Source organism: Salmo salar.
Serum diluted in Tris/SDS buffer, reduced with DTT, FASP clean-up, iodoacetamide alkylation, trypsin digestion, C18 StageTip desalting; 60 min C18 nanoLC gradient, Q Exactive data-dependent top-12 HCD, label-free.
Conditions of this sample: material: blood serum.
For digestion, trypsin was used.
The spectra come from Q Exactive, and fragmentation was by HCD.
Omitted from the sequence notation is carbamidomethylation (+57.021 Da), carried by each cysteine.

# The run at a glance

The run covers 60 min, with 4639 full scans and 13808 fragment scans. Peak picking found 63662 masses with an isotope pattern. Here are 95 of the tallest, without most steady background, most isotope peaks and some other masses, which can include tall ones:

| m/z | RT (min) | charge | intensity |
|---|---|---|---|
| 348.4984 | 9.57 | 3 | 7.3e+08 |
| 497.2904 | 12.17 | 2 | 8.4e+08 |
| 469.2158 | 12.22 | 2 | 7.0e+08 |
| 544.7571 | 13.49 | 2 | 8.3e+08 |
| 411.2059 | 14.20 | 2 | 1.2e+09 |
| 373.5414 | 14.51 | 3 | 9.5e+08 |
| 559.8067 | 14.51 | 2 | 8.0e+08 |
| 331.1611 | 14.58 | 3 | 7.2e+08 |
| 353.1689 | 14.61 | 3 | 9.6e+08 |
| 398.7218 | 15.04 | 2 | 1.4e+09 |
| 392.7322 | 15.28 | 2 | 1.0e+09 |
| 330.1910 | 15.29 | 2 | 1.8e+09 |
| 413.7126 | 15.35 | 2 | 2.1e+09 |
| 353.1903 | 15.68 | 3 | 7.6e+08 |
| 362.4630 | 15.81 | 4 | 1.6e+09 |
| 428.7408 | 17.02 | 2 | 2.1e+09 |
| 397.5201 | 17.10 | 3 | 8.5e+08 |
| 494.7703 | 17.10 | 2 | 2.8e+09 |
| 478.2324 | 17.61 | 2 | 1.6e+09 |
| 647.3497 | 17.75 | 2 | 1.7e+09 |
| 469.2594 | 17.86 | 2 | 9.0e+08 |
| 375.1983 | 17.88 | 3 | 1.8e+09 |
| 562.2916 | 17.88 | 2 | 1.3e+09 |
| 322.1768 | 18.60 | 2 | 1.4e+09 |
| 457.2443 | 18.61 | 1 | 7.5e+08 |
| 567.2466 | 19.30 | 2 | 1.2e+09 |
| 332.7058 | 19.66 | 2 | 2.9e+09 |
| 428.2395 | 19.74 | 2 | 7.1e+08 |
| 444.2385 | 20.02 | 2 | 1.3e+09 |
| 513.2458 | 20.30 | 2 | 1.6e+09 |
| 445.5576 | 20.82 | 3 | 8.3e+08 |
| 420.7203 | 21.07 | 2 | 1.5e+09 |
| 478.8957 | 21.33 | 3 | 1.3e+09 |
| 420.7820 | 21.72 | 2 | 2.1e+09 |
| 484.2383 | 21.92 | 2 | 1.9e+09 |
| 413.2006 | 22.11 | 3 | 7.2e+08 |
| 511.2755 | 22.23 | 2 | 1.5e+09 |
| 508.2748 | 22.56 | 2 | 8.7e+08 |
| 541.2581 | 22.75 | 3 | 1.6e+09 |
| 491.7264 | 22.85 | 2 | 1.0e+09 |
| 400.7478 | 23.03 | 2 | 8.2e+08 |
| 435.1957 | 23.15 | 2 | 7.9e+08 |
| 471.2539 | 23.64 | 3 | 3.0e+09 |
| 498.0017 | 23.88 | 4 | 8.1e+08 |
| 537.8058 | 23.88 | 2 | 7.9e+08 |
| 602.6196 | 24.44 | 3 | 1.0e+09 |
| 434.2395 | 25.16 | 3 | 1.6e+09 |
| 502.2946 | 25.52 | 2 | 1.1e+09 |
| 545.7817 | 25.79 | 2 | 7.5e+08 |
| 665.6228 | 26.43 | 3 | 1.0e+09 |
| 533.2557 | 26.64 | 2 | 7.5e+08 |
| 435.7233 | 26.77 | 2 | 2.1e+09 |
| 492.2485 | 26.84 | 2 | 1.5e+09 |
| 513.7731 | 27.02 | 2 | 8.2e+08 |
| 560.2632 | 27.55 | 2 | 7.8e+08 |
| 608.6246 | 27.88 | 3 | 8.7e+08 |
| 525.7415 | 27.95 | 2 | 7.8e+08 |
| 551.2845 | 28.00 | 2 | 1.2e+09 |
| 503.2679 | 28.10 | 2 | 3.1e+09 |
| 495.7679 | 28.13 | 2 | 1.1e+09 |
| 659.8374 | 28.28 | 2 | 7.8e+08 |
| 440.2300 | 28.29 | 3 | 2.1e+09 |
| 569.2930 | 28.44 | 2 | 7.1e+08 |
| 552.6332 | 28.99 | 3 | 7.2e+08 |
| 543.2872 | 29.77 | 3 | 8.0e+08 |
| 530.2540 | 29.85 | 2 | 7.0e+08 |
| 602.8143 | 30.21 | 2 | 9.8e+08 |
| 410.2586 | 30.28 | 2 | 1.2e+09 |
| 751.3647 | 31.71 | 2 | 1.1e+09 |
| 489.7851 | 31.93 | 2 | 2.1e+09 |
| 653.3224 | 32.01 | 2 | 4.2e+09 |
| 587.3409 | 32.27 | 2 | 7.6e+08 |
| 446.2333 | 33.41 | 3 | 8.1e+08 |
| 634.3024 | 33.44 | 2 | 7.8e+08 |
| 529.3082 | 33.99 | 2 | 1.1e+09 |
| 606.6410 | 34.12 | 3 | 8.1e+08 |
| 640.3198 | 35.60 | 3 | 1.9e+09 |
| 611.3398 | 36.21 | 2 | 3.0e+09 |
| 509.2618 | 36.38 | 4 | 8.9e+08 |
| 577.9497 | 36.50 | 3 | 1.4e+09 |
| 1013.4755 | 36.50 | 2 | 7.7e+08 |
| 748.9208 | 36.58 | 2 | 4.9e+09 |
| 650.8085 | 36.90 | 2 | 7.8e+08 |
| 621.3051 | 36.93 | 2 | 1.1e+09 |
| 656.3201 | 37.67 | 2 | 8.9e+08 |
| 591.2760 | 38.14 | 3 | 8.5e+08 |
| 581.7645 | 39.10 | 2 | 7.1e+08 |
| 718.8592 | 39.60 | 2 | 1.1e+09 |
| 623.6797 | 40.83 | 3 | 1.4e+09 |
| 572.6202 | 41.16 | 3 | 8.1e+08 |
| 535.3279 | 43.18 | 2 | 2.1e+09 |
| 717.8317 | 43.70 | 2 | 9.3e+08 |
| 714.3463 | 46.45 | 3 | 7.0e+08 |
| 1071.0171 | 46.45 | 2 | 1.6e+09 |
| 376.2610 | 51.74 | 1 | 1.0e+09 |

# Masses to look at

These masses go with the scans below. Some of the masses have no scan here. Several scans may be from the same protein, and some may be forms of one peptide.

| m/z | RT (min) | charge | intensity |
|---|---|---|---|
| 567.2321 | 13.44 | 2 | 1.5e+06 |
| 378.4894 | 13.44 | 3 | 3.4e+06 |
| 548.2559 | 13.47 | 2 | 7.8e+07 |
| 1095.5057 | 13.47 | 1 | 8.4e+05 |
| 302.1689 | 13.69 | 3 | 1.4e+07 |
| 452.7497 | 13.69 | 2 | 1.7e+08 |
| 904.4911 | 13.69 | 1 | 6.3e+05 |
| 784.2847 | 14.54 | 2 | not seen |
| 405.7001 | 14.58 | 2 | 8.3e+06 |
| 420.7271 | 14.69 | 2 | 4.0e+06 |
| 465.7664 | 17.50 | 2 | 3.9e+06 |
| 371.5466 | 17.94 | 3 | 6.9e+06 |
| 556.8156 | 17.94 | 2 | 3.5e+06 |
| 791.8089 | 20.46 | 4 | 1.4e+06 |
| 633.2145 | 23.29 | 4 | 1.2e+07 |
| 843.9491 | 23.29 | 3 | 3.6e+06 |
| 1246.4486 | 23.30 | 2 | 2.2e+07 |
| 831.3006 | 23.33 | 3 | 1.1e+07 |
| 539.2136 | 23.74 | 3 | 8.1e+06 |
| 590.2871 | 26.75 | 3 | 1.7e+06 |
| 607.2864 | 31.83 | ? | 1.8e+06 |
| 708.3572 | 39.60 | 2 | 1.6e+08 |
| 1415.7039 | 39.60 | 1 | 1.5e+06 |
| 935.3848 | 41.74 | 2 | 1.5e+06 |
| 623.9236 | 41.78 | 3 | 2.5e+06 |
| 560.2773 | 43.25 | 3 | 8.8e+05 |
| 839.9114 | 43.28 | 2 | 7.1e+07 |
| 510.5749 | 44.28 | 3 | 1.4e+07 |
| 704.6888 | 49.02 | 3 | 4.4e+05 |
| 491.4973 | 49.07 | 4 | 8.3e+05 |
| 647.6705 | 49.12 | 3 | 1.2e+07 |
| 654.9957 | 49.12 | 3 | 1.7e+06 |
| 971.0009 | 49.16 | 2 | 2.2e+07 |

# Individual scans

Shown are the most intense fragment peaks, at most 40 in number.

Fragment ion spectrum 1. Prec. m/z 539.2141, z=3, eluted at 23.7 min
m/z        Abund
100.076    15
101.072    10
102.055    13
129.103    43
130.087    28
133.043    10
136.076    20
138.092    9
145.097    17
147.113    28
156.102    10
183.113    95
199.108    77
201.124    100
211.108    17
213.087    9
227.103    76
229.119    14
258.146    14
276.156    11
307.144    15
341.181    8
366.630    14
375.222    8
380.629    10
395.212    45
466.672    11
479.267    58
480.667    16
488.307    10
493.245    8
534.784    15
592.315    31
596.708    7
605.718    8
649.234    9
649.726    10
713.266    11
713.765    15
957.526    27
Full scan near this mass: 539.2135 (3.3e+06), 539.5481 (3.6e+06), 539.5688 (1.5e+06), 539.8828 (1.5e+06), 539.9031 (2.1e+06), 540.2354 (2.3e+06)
Proposed sequence: ATQEYEAEYSVCK with a calcium ion in place of two protons (+37.947 Da); the site is not settled - 40%
From: Complement component C9 (c9, A0A1S3LT49), if the peptide is right
Marked peaks:
- 101.072: imm(Q)
- 102.055: imm(E)
- 129.103: y1-H2O
- 130.087: y1-NH3
- 133.043: imm(C(cam))
- 136.076: imm(Y)
- 145.097: a2
- 147.113: y1
- 307.144: y2
- 493.245: y4
- 649.234: y10-H2O^2
- 649.726: y10-NH3^2
- 713.266: y11-H2O^2
- 713.765: y11-NH3^2

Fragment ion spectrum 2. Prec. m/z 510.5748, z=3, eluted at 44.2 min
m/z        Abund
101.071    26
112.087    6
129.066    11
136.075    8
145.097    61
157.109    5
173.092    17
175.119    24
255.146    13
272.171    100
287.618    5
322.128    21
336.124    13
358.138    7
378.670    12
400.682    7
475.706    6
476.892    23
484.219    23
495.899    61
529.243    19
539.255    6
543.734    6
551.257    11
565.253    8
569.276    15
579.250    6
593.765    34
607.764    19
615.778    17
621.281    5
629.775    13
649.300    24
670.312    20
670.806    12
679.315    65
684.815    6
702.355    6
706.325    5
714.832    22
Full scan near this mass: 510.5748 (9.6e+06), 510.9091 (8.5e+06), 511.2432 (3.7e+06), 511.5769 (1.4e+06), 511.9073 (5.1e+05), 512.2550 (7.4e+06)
Proposed sequence: TAGYGINILGMEPR, carrying a calcium ion in place of two protons (+37.947 Da) at an undetermined site - 40%
From: Complement component C9 (c9, A0A1S3LT49), if the peptide is right
Marked peaks:
- 101.071: int(AG-CO)
- 112.087: imm(R-NH3)
- 129.066: int(AG)
- 136.075: imm(Y)
- 145.097: a2
- 157.109: y1-H2O
- 173.092: b2
- 175.119: y1
- 255.146: y2-NH3
- 272.171: y2
- 475.706: y8-NH3^2
- 476.892: y13^3
- 484.219: y8^2
- 569.276: y10^2
- 670.312: y12-H2O^2
- 670.806: y12-NH3^2
- 679.315: y12^2
- 706.325: y13-NH3^2
- 714.832: y13^2

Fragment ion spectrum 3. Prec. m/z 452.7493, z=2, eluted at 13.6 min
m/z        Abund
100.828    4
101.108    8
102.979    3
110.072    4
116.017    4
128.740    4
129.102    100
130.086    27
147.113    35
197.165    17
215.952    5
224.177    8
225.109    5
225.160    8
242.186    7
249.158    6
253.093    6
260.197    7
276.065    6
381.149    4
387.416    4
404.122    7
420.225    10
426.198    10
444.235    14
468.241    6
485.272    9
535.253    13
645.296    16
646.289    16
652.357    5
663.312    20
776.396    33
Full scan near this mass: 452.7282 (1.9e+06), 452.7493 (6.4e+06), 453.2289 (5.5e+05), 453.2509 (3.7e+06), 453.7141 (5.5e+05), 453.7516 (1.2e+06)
Proposed sequence: KLQDCIK - 99%
From: Complement component C9 (c9, A0A1S3LT49)
Marked peaks:
- 101.108: a1
- 129.102: y1-H2O
- 130.086: y1-NH3
- 147.113: y1
- 224.177: b2-H2O
- 225.160: b2-NH3
- 242.186: b2
- 260.197: y2
- 276.065: int(DC)
- 404.122: int(QDC)
- 420.225: y3
- 444.235: precursor-NH3^2
- 468.241: b4-NH3
- 485.272: b4
- 535.253: y4
- 645.296: b5
- 646.289: y5-NH3
- 663.312: y5
- 776.396: y6

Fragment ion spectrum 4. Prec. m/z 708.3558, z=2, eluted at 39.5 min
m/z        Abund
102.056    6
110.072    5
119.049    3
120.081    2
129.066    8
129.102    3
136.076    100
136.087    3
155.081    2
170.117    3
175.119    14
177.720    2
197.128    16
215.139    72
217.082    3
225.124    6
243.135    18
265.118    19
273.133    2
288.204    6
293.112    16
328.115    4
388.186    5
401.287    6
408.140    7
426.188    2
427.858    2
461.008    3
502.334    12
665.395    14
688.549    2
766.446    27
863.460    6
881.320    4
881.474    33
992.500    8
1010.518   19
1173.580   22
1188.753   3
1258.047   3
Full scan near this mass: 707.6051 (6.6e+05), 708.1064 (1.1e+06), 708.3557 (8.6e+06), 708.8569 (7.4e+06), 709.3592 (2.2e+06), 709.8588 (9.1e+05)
Proposed sequence: EIYEDTYTLLR - 99%
From: Complement component C9 (c9, A0A1S3LT49)
Marked peaks:
- 102.056: a1
- 136.076: imm(Y)
- 175.119: y1
- 215.139: a2
- 217.082: int(DT)
- 225.124: b2-H2O
- 243.135: b2
- 265.118: int(TY)
- 288.204: y2
- 293.112: int(YE)
- 388.186: b3-H2O
- 401.287: y3
- 408.140: int(YED)
- 502.334: y4
- 665.395: y5
- 766.446: y6
- 863.460: y7-H2O
- 881.474: y7
- 992.500: y8-H2O
- 1010.518: y8
- 1173.580: y9

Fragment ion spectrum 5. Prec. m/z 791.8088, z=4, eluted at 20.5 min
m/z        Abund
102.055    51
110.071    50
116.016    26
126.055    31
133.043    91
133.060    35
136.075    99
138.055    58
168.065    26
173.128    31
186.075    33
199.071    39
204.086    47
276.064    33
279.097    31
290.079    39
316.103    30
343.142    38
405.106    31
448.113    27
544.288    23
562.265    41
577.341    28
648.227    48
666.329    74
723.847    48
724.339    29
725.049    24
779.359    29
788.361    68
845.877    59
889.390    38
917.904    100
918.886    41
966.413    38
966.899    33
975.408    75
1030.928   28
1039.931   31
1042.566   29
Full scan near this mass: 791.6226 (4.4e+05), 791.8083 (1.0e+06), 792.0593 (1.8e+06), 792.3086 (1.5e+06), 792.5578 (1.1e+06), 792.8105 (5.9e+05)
Proposed sequence: LSCN[Deamidated]GDYDCEDGSDEDCEPVRKPCGTK - 80%
From: Complement component C9 (c9, A0A1S3LT49), if the peptide is right
Marked peaks:
- 102.055: imm(E)
- 133.043: imm(C(cam))
- 136.075: imm(Y)
- 173.128: a2
- 276.064: int(CN[Deamidated])
- 279.097: int(DY)
- 290.079: int(CE)
- 343.142: b3-H2O
- 405.106: int(DCE)
- 448.113: int(CN[Deamidated]GD)
- 562.265: y5
- 648.227: b6
- 666.329: y11^2
- 723.847: y12^2
- 779.359: y13-H2O^2
- 788.361: y13^2
- 845.877: y14^2
- 889.390: y15^2
- 917.904: y16^2
- 966.413: y17-H2O^2
- 966.899: y17-NH3^2
- 975.408: y17^2
- 1030.928: y18-H2O^2
- 1039.931: y18^2
- 1042.566: y9

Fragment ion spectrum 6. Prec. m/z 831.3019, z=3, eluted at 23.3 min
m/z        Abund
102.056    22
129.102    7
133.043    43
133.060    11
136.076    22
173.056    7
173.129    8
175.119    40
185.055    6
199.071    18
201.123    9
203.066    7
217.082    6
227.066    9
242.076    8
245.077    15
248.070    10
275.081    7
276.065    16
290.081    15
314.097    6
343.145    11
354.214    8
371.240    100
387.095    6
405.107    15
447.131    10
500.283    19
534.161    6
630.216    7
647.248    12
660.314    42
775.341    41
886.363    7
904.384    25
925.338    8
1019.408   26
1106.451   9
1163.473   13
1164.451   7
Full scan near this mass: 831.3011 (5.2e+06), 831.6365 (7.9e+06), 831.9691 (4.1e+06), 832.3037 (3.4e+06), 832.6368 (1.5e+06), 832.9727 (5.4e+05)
Proposed sequence: LSCNGDYDCEDGSDEDCEPVR - 99%
From: Complement component C9 (c9, A0A1S3LT49)
Marked peaks:
- 102.056: imm(E)
- 133.043: imm(C(cam))
- 136.076: imm(Y)
- 173.056: int(GD)
- 173.129: a2
- 175.119: y1
- 185.055: int(SD-H2O)
- 201.123: b2
- 203.066: int(SD)
- 217.082: int(ED-CO)
- 227.066: int(ED-H2O)
- 245.077: int(ED)
- 248.070: int(SC)
- 275.081: int(CN)
- 276.065: int(DC)
- 290.081: int(CE)
- 343.145: b3-H2O
- 354.214: y3-NH3
- 371.240: y3
- 387.095: int(DCE-H2O)
- 405.107: int(DCE)
- 447.131: int(CNGD)
- 500.283: y4
- 630.216: b6-NH3
- 647.248: b6
- 660.314: y5
- 775.341: y6
- 904.384: y7
- 925.338: b8
- 1019.408: y8
- 1106.451: y9
- 1163.473: y10

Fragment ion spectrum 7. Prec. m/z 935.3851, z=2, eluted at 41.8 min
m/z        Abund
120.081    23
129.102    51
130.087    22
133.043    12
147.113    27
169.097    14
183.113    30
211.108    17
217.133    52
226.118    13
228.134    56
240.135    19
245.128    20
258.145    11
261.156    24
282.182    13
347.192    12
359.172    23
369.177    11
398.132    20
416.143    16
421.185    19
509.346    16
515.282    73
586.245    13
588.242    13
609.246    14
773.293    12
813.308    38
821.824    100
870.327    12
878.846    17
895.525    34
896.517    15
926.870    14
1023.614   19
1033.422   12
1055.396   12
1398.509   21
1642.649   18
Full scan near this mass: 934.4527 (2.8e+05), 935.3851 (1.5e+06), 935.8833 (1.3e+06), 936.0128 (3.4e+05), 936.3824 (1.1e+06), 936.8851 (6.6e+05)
Proposed sequence: INPFNNDYFNGMCNK with a sodium ion in place of a proton (+21.982 Da) (unlocalised) - 90%
From: Complement component C9 (c9, A0A1S3LT49)
Marked peaks:
- 120.081: imm(F)
- 129.102: y1-H2O
- 130.087: y1-NH3
- 133.043: imm(C(cam))
- 147.113: y1
- 211.108: b2-NH3
- 217.133: int(PF-CO)
- 228.134: b2
- 245.128: int(PF)
- 261.156: y2
- 359.172: int(NPF)
- 421.185: y3
- 609.246: y5
- 773.293: y12^2
- 813.308: y13-NH3^2
- 821.824: y13^2
- 870.327: y14-NH3^2
- 878.846: y14^2
- 926.870: precursor-NH3^2
- 1033.422: y8
- 1398.509: y11
- 1642.649: y13

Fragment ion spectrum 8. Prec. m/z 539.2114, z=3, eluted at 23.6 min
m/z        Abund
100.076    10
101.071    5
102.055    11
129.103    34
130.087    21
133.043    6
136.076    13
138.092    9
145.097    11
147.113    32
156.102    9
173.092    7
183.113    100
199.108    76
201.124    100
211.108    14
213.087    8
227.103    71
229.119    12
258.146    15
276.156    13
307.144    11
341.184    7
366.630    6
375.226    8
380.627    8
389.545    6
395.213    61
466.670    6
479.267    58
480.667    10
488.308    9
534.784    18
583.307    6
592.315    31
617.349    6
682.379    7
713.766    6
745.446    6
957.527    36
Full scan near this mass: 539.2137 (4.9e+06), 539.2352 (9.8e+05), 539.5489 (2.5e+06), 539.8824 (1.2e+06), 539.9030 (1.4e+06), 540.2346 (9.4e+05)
Proposed sequence: ATQEYEAEYSVCK plus a calcium ion in place of two protons (+37.947 Da), site not determined - 40%
From: Complement component C9 (c9, A0A1S3LT49), if the peptide is right
Marked peaks:
- 101.071: imm(Q)
- 102.055: imm(E)
- 129.103: y1-H2O
- 130.087: y1-NH3
- 133.043: imm(C(cam))
- 136.076: imm(Y)
- 145.097: a2
- 147.113: y1
- 173.092: b2
- 307.144: y2
- 713.766: y11-NH3^2

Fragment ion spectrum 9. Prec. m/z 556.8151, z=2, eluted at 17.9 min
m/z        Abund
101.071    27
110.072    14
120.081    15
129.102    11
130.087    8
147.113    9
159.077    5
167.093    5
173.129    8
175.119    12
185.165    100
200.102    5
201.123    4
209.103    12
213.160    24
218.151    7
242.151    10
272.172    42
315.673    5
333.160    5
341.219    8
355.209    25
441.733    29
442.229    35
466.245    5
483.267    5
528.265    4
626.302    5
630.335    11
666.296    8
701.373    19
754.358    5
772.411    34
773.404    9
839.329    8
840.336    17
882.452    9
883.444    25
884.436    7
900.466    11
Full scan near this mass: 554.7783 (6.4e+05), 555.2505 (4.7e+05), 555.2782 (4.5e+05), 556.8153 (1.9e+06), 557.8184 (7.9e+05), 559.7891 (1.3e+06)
Proposed sequence: VIQAAFQHAK - 99%
From: Cholesteryl ester transfer protein (LOC106560849, A0A1S3KM58)
Marked peaks:
- 101.071: imm(Q)
- 110.072: imm(H)
- 120.081: imm(F)
- 129.102: y1-H2O
- 130.087: y1-NH3
- 147.113: y1
- 185.165: a2
- 200.102: int(QA)
- 201.123: y2-NH3
- 209.103: int(HA)
- 213.160: b2
- 218.151: y2
- 242.151: int(IQ)
- 315.673: y5^2
- 341.219: b3
- 355.209: y3
- 442.229: y8-NH3^2
- 466.245: y4-NH3
- 483.267: y4
- 630.335: y5
- 701.373: y6
- 772.411: y7
- 883.444: y8-NH3
- 900.466: y8

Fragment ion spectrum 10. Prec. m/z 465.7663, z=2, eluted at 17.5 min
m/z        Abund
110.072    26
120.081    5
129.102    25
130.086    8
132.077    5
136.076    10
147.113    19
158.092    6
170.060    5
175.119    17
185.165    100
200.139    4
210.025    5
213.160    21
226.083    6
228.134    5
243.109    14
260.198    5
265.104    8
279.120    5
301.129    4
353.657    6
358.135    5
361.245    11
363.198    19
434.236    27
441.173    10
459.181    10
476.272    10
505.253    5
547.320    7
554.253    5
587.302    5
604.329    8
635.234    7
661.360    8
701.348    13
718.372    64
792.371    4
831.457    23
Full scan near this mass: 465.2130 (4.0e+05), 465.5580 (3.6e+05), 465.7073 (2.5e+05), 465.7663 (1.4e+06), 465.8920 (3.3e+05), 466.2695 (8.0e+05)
Proposed sequence: VLNQDTIK - 99%
From: Complement component C9 (c9, A0A1S3LT49)
Marked peaks:
- 129.102: y1-H2O
- 130.086: y1-NH3
- 147.113: y1
- 185.165: a2
- 200.139: int(LN-CO)
- 213.160: b2
- 228.134: int(LN)
- 243.109: int(NQ)
- 260.198: y2
- 358.135: int(NQD)
- 361.245: y3
- 459.181: int(NQDT)
- 476.272: y4
- 587.302: y5-NH3
- 604.329: y5
- 701.348: y6-NH3
- 718.372: y6
- 831.457: y7

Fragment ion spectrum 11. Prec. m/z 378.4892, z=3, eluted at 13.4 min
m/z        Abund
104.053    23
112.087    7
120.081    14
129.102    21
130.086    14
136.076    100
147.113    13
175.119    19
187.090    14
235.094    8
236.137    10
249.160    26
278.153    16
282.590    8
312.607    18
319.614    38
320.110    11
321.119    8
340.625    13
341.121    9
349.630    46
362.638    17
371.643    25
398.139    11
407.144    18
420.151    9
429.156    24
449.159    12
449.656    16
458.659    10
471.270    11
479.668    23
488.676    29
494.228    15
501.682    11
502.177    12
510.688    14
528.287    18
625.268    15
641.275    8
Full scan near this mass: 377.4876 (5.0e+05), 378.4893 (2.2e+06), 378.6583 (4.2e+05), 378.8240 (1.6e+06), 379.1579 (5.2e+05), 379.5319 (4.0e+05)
Proposed sequence: LYDTNEQGR with a calcium ion in place of two protons (+37.947 Da) (unlocalised) - 90%
From: Complement component C9 (c9, A0A1S3LT49)
Marked peaks:
- 112.087: imm(R-NH3)
- 136.076: imm(Y)
- 175.119: y1
- 249.160: a2
- 312.607: y5-NH3^2
- 321.119: y5^2
- 362.638: y6-H2O^2
- 371.643: y6^2
- 420.151: y7-H2O^2
- 429.156: y7^2
- 501.682: y8-H2O^2
- 502.177: y8-NH3^2
- 510.688: y8^2

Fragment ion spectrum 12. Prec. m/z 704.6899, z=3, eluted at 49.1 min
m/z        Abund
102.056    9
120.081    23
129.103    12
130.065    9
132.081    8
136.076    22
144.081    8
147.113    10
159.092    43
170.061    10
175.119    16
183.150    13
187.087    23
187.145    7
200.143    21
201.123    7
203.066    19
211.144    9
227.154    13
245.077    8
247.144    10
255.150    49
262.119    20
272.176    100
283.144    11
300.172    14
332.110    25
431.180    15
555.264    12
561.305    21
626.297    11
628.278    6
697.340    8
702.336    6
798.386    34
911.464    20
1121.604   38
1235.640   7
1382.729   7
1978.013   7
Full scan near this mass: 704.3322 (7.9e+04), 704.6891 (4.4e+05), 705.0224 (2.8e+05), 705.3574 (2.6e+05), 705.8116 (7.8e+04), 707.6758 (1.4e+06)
Proposed sequence: WISDEVFNPLITAAHQDR - 99%
From: Cholesteryl ester transfer protein (LOC106560849, A0A1S3KM58)
Marked peaks:
- 102.056: imm(E)
- 120.081: imm(F)
- 159.092: imm(W)
- 175.119: y1
- 183.150: int(PL-CO)
- 201.123: int(IS)
- 203.066: int(SD)
- 211.144: int(PL)
- 245.077: int(DE)
- 247.144: int(VF)
- 262.119: int(FN)
- 272.176: a2
- 300.172: b2
- 332.110: int(SDE)
- 431.180: int(SDEV)
- 555.264: y4
- 561.305: y10^2
- 626.297: y5
- 697.340: y6
- 798.386: y7
- 911.464: y8
- 1121.604: y10
- 1235.640: y11
- 1382.729: y12

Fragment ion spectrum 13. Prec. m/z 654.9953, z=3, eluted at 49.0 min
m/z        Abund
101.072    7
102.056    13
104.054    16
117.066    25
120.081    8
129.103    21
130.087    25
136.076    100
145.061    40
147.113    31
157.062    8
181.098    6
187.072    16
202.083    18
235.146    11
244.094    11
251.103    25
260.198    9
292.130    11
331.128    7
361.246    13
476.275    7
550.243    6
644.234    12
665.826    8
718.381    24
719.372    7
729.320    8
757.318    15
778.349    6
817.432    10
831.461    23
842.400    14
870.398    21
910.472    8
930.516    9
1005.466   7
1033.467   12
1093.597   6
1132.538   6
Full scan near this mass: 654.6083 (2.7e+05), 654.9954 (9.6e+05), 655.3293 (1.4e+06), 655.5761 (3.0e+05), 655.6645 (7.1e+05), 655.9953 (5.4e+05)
Against scan 10, the neutral mass is about 1032.45 Da heavier. The peaks in common include scan 10's y1, y2, y3, y4, y6 and y7.
Proposed sequence: SGGEYQLIYVLNQDTIK and a sodium ion in place of a proton (+21.982 Da), position not fixed by the fragments - 90%
From: Complement component C9 (c9, A0A1S3LT49)
Marked peaks:
- 101.072: imm(Q)
- 117.066: a2
- 129.103: y1-H2O
- 130.087: y1-NH3
- 136.076: imm(Y)
- 145.061: b2
- 147.113: y1
- 202.083: b3
- 244.094: int(QD)
- 260.198: y2
- 292.130: int(YQ)
- 361.246: y3
- 476.275: y4
- 644.234: b6
- 718.381: y6
- 729.320: a7
- 757.318: b7
- 831.461: y7
- 870.398: b8
- 930.516: y8
- 1005.466: a9
- 1033.467: b9
- 1093.597: y9
- 1132.538: b10

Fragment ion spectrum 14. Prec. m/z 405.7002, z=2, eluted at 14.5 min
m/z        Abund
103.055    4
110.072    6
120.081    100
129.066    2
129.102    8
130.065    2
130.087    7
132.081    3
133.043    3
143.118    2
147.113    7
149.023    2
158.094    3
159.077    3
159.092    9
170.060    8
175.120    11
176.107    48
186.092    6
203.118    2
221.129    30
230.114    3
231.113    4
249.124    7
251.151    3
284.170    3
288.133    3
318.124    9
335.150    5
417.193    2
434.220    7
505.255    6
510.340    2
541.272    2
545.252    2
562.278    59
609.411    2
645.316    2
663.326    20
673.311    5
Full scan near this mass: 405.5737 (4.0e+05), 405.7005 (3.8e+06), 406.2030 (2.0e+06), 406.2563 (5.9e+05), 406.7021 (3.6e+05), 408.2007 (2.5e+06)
Proposed sequence: FTGAVCR - 99%
From: Cholesteryl ester transfer protein (LOC106560849, A0A1S3KM58)
Marked peaks:
- 120.081: imm(F)
- 129.066: int(GA)
- 133.043: imm(C(cam))
- 158.094: y1-NH3
- 159.077: int(TG)
- 175.120: y1
- 221.129: a2
- 230.114: int(TGA)
- 231.113: b2-H2O
- 249.124: b2
- 288.133: b3-H2O
- 318.124: y2-NH3
- 335.150: y2
- 417.193: y3-NH3
- 434.220: y3
- 505.255: y4
- 545.252: y5-NH3
- 562.278: y5
- 645.316: y6-H2O
- 663.326: y6

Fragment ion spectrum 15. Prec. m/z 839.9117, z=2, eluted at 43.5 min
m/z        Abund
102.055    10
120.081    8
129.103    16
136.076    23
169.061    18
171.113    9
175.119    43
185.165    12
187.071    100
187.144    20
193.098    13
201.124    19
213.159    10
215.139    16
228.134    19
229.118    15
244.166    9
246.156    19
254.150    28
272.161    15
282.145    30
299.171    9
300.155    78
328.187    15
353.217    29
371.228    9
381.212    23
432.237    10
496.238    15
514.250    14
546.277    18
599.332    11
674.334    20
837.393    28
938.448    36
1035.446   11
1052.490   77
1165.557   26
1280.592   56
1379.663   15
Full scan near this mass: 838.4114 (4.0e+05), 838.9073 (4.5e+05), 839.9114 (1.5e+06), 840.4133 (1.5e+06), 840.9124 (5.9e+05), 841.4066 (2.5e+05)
Proposed sequence: EGLVDINTYQNWAR - 99%
From: Complement component C9 (c9, A0A1S3LT49)
Marked peaks:
- 102.055: a1
- 136.076: imm(Y)
- 169.061: b2-H2O
- 171.113: int(GL)
- 175.119: y1
- 185.165: int(LV-CO)
- 187.071: b2
- 201.124: int(DI-CO)
- 213.159: int(LV)
- 228.134: int(IN)
- 229.118: int(DI)
- 246.156: y2
- 272.161: a3
- 282.145: b3-H2O
- 300.155: b3
- 328.187: int(LVD)
- 381.212: b4-H2O
- 432.237: y3
- 496.238: b5-H2O
- 514.250: b5
- 546.277: y4
- 674.334: y5
- 837.393: y6
- 938.448: y7
- 1052.490: y8
- 1280.592: y10
- 1379.663: y11

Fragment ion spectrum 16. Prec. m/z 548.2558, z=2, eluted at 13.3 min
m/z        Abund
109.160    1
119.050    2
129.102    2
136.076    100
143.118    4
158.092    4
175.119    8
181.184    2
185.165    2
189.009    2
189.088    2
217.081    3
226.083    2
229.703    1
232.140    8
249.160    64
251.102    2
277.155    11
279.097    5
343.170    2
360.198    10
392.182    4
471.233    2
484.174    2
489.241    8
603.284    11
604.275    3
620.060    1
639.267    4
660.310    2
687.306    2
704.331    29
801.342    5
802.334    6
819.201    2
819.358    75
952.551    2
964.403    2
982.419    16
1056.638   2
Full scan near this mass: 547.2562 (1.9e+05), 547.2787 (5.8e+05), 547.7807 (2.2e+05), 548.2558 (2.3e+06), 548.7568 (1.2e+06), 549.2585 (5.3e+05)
Proposed sequence: LYDTNEQGR - 99%
From: Complement component C9 (c9, A0A1S3LT49)
Marked peaks:
- 136.076: imm(Y)
- 158.092: y1-NH3
- 175.119: y1
- 189.088: int(DT-CO)
- 217.081: int(DT)
- 232.140: y2
- 249.160: a2
- 251.102: int(YD-CO)
- 277.155: b2
- 279.097: int(YD)
- 343.170: y3-NH3
- 360.198: y3
- 392.182: b3
- 471.233: y4-H2O
- 489.241: y4
- 603.284: y5
- 687.306: y6-NH3
- 704.331: y6
- 801.342: y7-H2O
- 802.334: y7-NH3
- 819.358: y7
- 964.403: y8-H2O
- 982.419: y8

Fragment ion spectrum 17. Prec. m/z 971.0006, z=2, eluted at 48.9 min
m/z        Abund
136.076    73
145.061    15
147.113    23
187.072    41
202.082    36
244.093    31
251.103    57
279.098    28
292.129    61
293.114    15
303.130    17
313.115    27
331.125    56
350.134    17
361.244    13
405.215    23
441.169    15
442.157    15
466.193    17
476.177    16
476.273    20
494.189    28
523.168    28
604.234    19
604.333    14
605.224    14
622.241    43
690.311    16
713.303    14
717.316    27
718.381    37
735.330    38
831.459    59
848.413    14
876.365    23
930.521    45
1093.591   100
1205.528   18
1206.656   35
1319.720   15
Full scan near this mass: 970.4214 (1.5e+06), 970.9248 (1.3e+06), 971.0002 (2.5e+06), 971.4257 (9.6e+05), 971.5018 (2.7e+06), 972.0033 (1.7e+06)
Against scan 13, the neutral mass is about 21.98 Da lighter. Recurring here: scan 13's b3, y1, y3, y4, y6, y7, y8 and y9. Moved by the same mass: that scan's b7 to 735.330, b8 to 848.413.
Proposed sequence: SGGEYQLIYVLNQDTIK - 99%
From: Complement component C9 (c9, A0A1S3LT49)
Marked peaks:
- 136.076: imm(Y)
- 145.061: b2
- 147.113: y1
- 187.072: int(GE)
- 202.082: b3
- 244.093: int(QD)
- 292.129: int(YQ)
- 293.114: int(EY)
- 303.130: a4
- 313.115: b4-H2O
- 331.125: b4
- 350.134: int(GEY)
- 361.244: y3
- 405.215: int(YQL)
- 466.193: a5
- 476.177: b5-H2O
- 476.273: y4
- 494.189: b5
- 604.234: b6-H2O
- 604.333: y5
- 605.224: b6-NH3
- 622.241: b6
- 717.316: b7-H2O
- 718.381: y6
- 735.330: b7
- 831.459: y7
- 848.413: b8
- 930.521: y8
- 1093.591: y9
Probable second peptide in the scan: DYEDVITEVYYQCSR (2+), giving b2 279.098, b4 523.168, y5 713.303, y6 876.365, y9 1205.528

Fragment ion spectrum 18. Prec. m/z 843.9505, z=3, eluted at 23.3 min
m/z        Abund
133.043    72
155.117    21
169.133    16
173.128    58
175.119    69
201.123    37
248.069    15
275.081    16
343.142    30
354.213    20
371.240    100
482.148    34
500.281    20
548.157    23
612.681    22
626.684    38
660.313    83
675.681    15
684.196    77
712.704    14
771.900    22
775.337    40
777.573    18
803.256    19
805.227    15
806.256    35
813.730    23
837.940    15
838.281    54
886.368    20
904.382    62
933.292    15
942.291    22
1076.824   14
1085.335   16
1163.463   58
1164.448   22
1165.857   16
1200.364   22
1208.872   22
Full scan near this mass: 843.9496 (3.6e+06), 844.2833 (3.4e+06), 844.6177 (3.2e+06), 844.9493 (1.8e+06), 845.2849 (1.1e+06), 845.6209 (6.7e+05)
Relative to scan 6, this peptide measures about 37.95 Da heavier. Recurring here: that scan's b2, y1, y3, y4, y5, y6, y7 and y10.
Proposed sequence: LSCNGDYDCEDGSDEDCEPVR plus a calcium ion in place of two protons (+37.947 Da), site not determined - 90%
From: Complement component C9 (c9, A0A1S3LT49)
Marked peaks:
- 133.043: imm(C(cam))
- 173.128: a2
- 175.119: y1
- 201.123: b2
- 248.069: int(SC)
- 275.081: int(CN)
- 343.142: b3-H2O
- 354.213: y3-NH3
- 371.240: y3
- 500.281: y4
- 660.313: y5
- 775.337: y6
- 803.256: y13^2
- 806.256: y20^3
- 837.940: precursor-H2O^3
- 838.281: precursor-NH3^3
- 886.368: y7-H2O
- 904.382: y7
- 933.292: y15-H2O^2
- 942.291: y15^2
- 1076.824: y18-NH3^2
- 1085.335: y18^2
- 1163.463: y10
- 1200.364: y20-NH3^2
- 1208.872: y20^2

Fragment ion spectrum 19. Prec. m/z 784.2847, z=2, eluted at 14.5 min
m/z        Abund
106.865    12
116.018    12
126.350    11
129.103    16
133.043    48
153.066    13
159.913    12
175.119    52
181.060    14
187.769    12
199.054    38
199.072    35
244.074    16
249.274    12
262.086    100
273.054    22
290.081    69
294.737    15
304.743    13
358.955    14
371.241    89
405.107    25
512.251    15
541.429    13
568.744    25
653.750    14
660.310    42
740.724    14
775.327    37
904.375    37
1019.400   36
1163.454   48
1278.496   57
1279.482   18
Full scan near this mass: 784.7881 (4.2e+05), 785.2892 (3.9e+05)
Against scan 6, this peptide measures about 924.33 Da lighter. Shared peaks include that scan's y1, y3, y5, y6, y7, y8 and y10.
Proposed sequence: CEDGSDEDCEPVR - 99%
From: Complement component C9 (c9, A0A1S3LT49)
Marked peaks:
- 133.043: a1
- 175.119: y1
- 262.086: a2
- 290.081: b2
- 371.241: y3
- 405.107: b3
- 660.310: y5
- 775.327: y6
- 904.375: y7
- 1019.400: y8
- 1163.454: y10
- 1278.496: y11

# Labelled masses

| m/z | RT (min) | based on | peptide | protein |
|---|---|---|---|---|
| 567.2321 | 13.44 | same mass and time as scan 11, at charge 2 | LYDTNEQGR, carrying a calcium ion in place of two protons (+37.947 Da) at an undetermined site | Complement component C9 (A0A1S3LT49) |
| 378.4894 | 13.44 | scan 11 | LYDTNEQGR with a calcium ion in place of two protons (+37.947 Da) (unlocalised) | Complement component C9 (A0A1S3LT49) |
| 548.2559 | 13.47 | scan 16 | LYDTNEQGR | Complement component C9 (A0A1S3LT49) |
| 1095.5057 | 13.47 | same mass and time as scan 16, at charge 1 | LYDTNEQGR | Complement component C9 (A0A1S3LT49) |
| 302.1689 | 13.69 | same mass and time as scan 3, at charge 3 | KLQDCIK | Complement component C9 (A0A1S3LT49) |
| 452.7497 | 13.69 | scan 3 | KLQDCIK | Complement component C9 (A0A1S3LT49) |
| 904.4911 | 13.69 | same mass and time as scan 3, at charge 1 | KLQDCIK | Complement component C9 (A0A1S3LT49) |
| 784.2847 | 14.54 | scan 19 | CEDGSDEDCEPVR | Complement component C9 (A0A1S3LT49) |
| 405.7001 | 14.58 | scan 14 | FTGAVCR | Cholesteryl ester transfer protein (A0A1S3KM58) |
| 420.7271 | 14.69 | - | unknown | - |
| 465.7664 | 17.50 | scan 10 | VLNQDTIK | Complement component C9 (A0A1S3LT49) |
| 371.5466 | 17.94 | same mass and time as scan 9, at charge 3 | VIQAAFQHAK | Cholesteryl ester transfer protein (A0A1S3KM58) |
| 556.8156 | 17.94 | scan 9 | VIQAAFQHAK | Cholesteryl ester transfer protein (A0A1S3KM58) |
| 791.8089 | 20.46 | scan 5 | LSCN[Deamidated]GDYDCEDGSDEDCEPVRKPCGTK (uncertain) | Complement component C9 (A0A1S3LT49), if the peptide is right |
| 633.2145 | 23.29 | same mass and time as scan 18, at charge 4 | LSCNGDYDCEDGSDEDCEPVR with a calcium ion in place of two protons (+37.947 Da) (unlocalised) | Complement component C9 (A0A1S3LT49) |
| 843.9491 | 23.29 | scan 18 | LSCNGDYDCEDGSDEDCEPVR with a calcium ion in place of two protons (+37.947 Da); the site is not settled | Complement component C9 (A0A1S3LT49) |
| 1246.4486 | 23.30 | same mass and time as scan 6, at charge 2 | LSCNGDYDCEDGSDEDCEPVR | Complement component C9 (A0A1S3LT49) |
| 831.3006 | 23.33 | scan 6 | LSCNGDYDCEDGSDEDCEPVR | Complement component C9 (A0A1S3LT49) |
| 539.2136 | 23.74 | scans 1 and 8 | ATQEYEAEYSVCK with a calcium ion in place of two protons (+37.947 Da); the site is not settled (only a guess) | Complement component C9 (A0A1S3LT49), if the peptide is right |
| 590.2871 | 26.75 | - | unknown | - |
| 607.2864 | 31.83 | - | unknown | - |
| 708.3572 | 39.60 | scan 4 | EIYEDTYTLLR | Complement component C9 (A0A1S3LT49) |
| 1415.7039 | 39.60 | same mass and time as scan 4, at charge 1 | EIYEDTYTLLR | Complement component C9 (A0A1S3LT49) |
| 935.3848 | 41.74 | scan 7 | INPFNNDYFNGMCNK + a sodium ion in place of a proton (+21.982 Da) (site open) | Complement component C9 (A0A1S3LT49) |
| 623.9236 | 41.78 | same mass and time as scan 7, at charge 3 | INPFNNDYFNGMCNK with a sodium ion in place of a proton (+21.982 Da); the site is not settled | Complement component C9 (A0A1S3LT49) |
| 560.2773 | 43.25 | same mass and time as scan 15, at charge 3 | EGLVDINTYQNWAR | Complement component C9 (A0A1S3LT49) |
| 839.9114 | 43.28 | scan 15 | EGLVDINTYQNWAR | Complement component C9 (A0A1S3LT49) |
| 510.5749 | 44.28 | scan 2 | TAGYGINILGMEPR, carrying a calcium ion in place of two protons (+37.947 Da) at an undetermined site (only a guess) | Complement component C9 (A0A1S3LT49), if the peptide is right |
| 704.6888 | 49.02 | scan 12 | WISDEVFNPLITAAHQDR | Cholesteryl ester transfer protein (A0A1S3KM58) |
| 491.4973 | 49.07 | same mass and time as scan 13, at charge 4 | SGGEYQLIYVLNQDTIK plus a sodium ion in place of a proton (+21.982 Da), site not determined | Complement component C9 (A0A1S3LT49) |
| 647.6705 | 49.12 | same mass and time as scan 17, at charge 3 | SGGEYQLIYVLNQDTIK | Complement component C9 (A0A1S3LT49) |
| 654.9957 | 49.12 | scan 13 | SGGEYQLIYVLNQDTIK with a sodium ion in place of a proton (+21.982 Da) (unlocalised) | Complement component C9 (A0A1S3LT49) |
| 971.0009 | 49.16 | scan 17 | SGGEYQLIYVLNQDTIK | Complement component C9 (A0A1S3LT49) |

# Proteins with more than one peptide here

- Scans 3, 4, 6, 7, 10, 11, 13, 15, 16, 17, 18 and 19: 9 peptides of Complement component C9 (c9, A0A1S3LT49). These scans cover residues 124-144, 151-159, 174-188, 220-230, 350-366, 374-380 and 446-459 of its 602 residues. Scans 1, 2, 5 and 8 may belong here too.
- Scans 9, 12 and 14: 3 peptides of Cholesteryl ester transfer protein (LOC106560849, A0A1S3KM58). These scans cover residues 33-39, 55-64 and 288-305 of its 498 residues.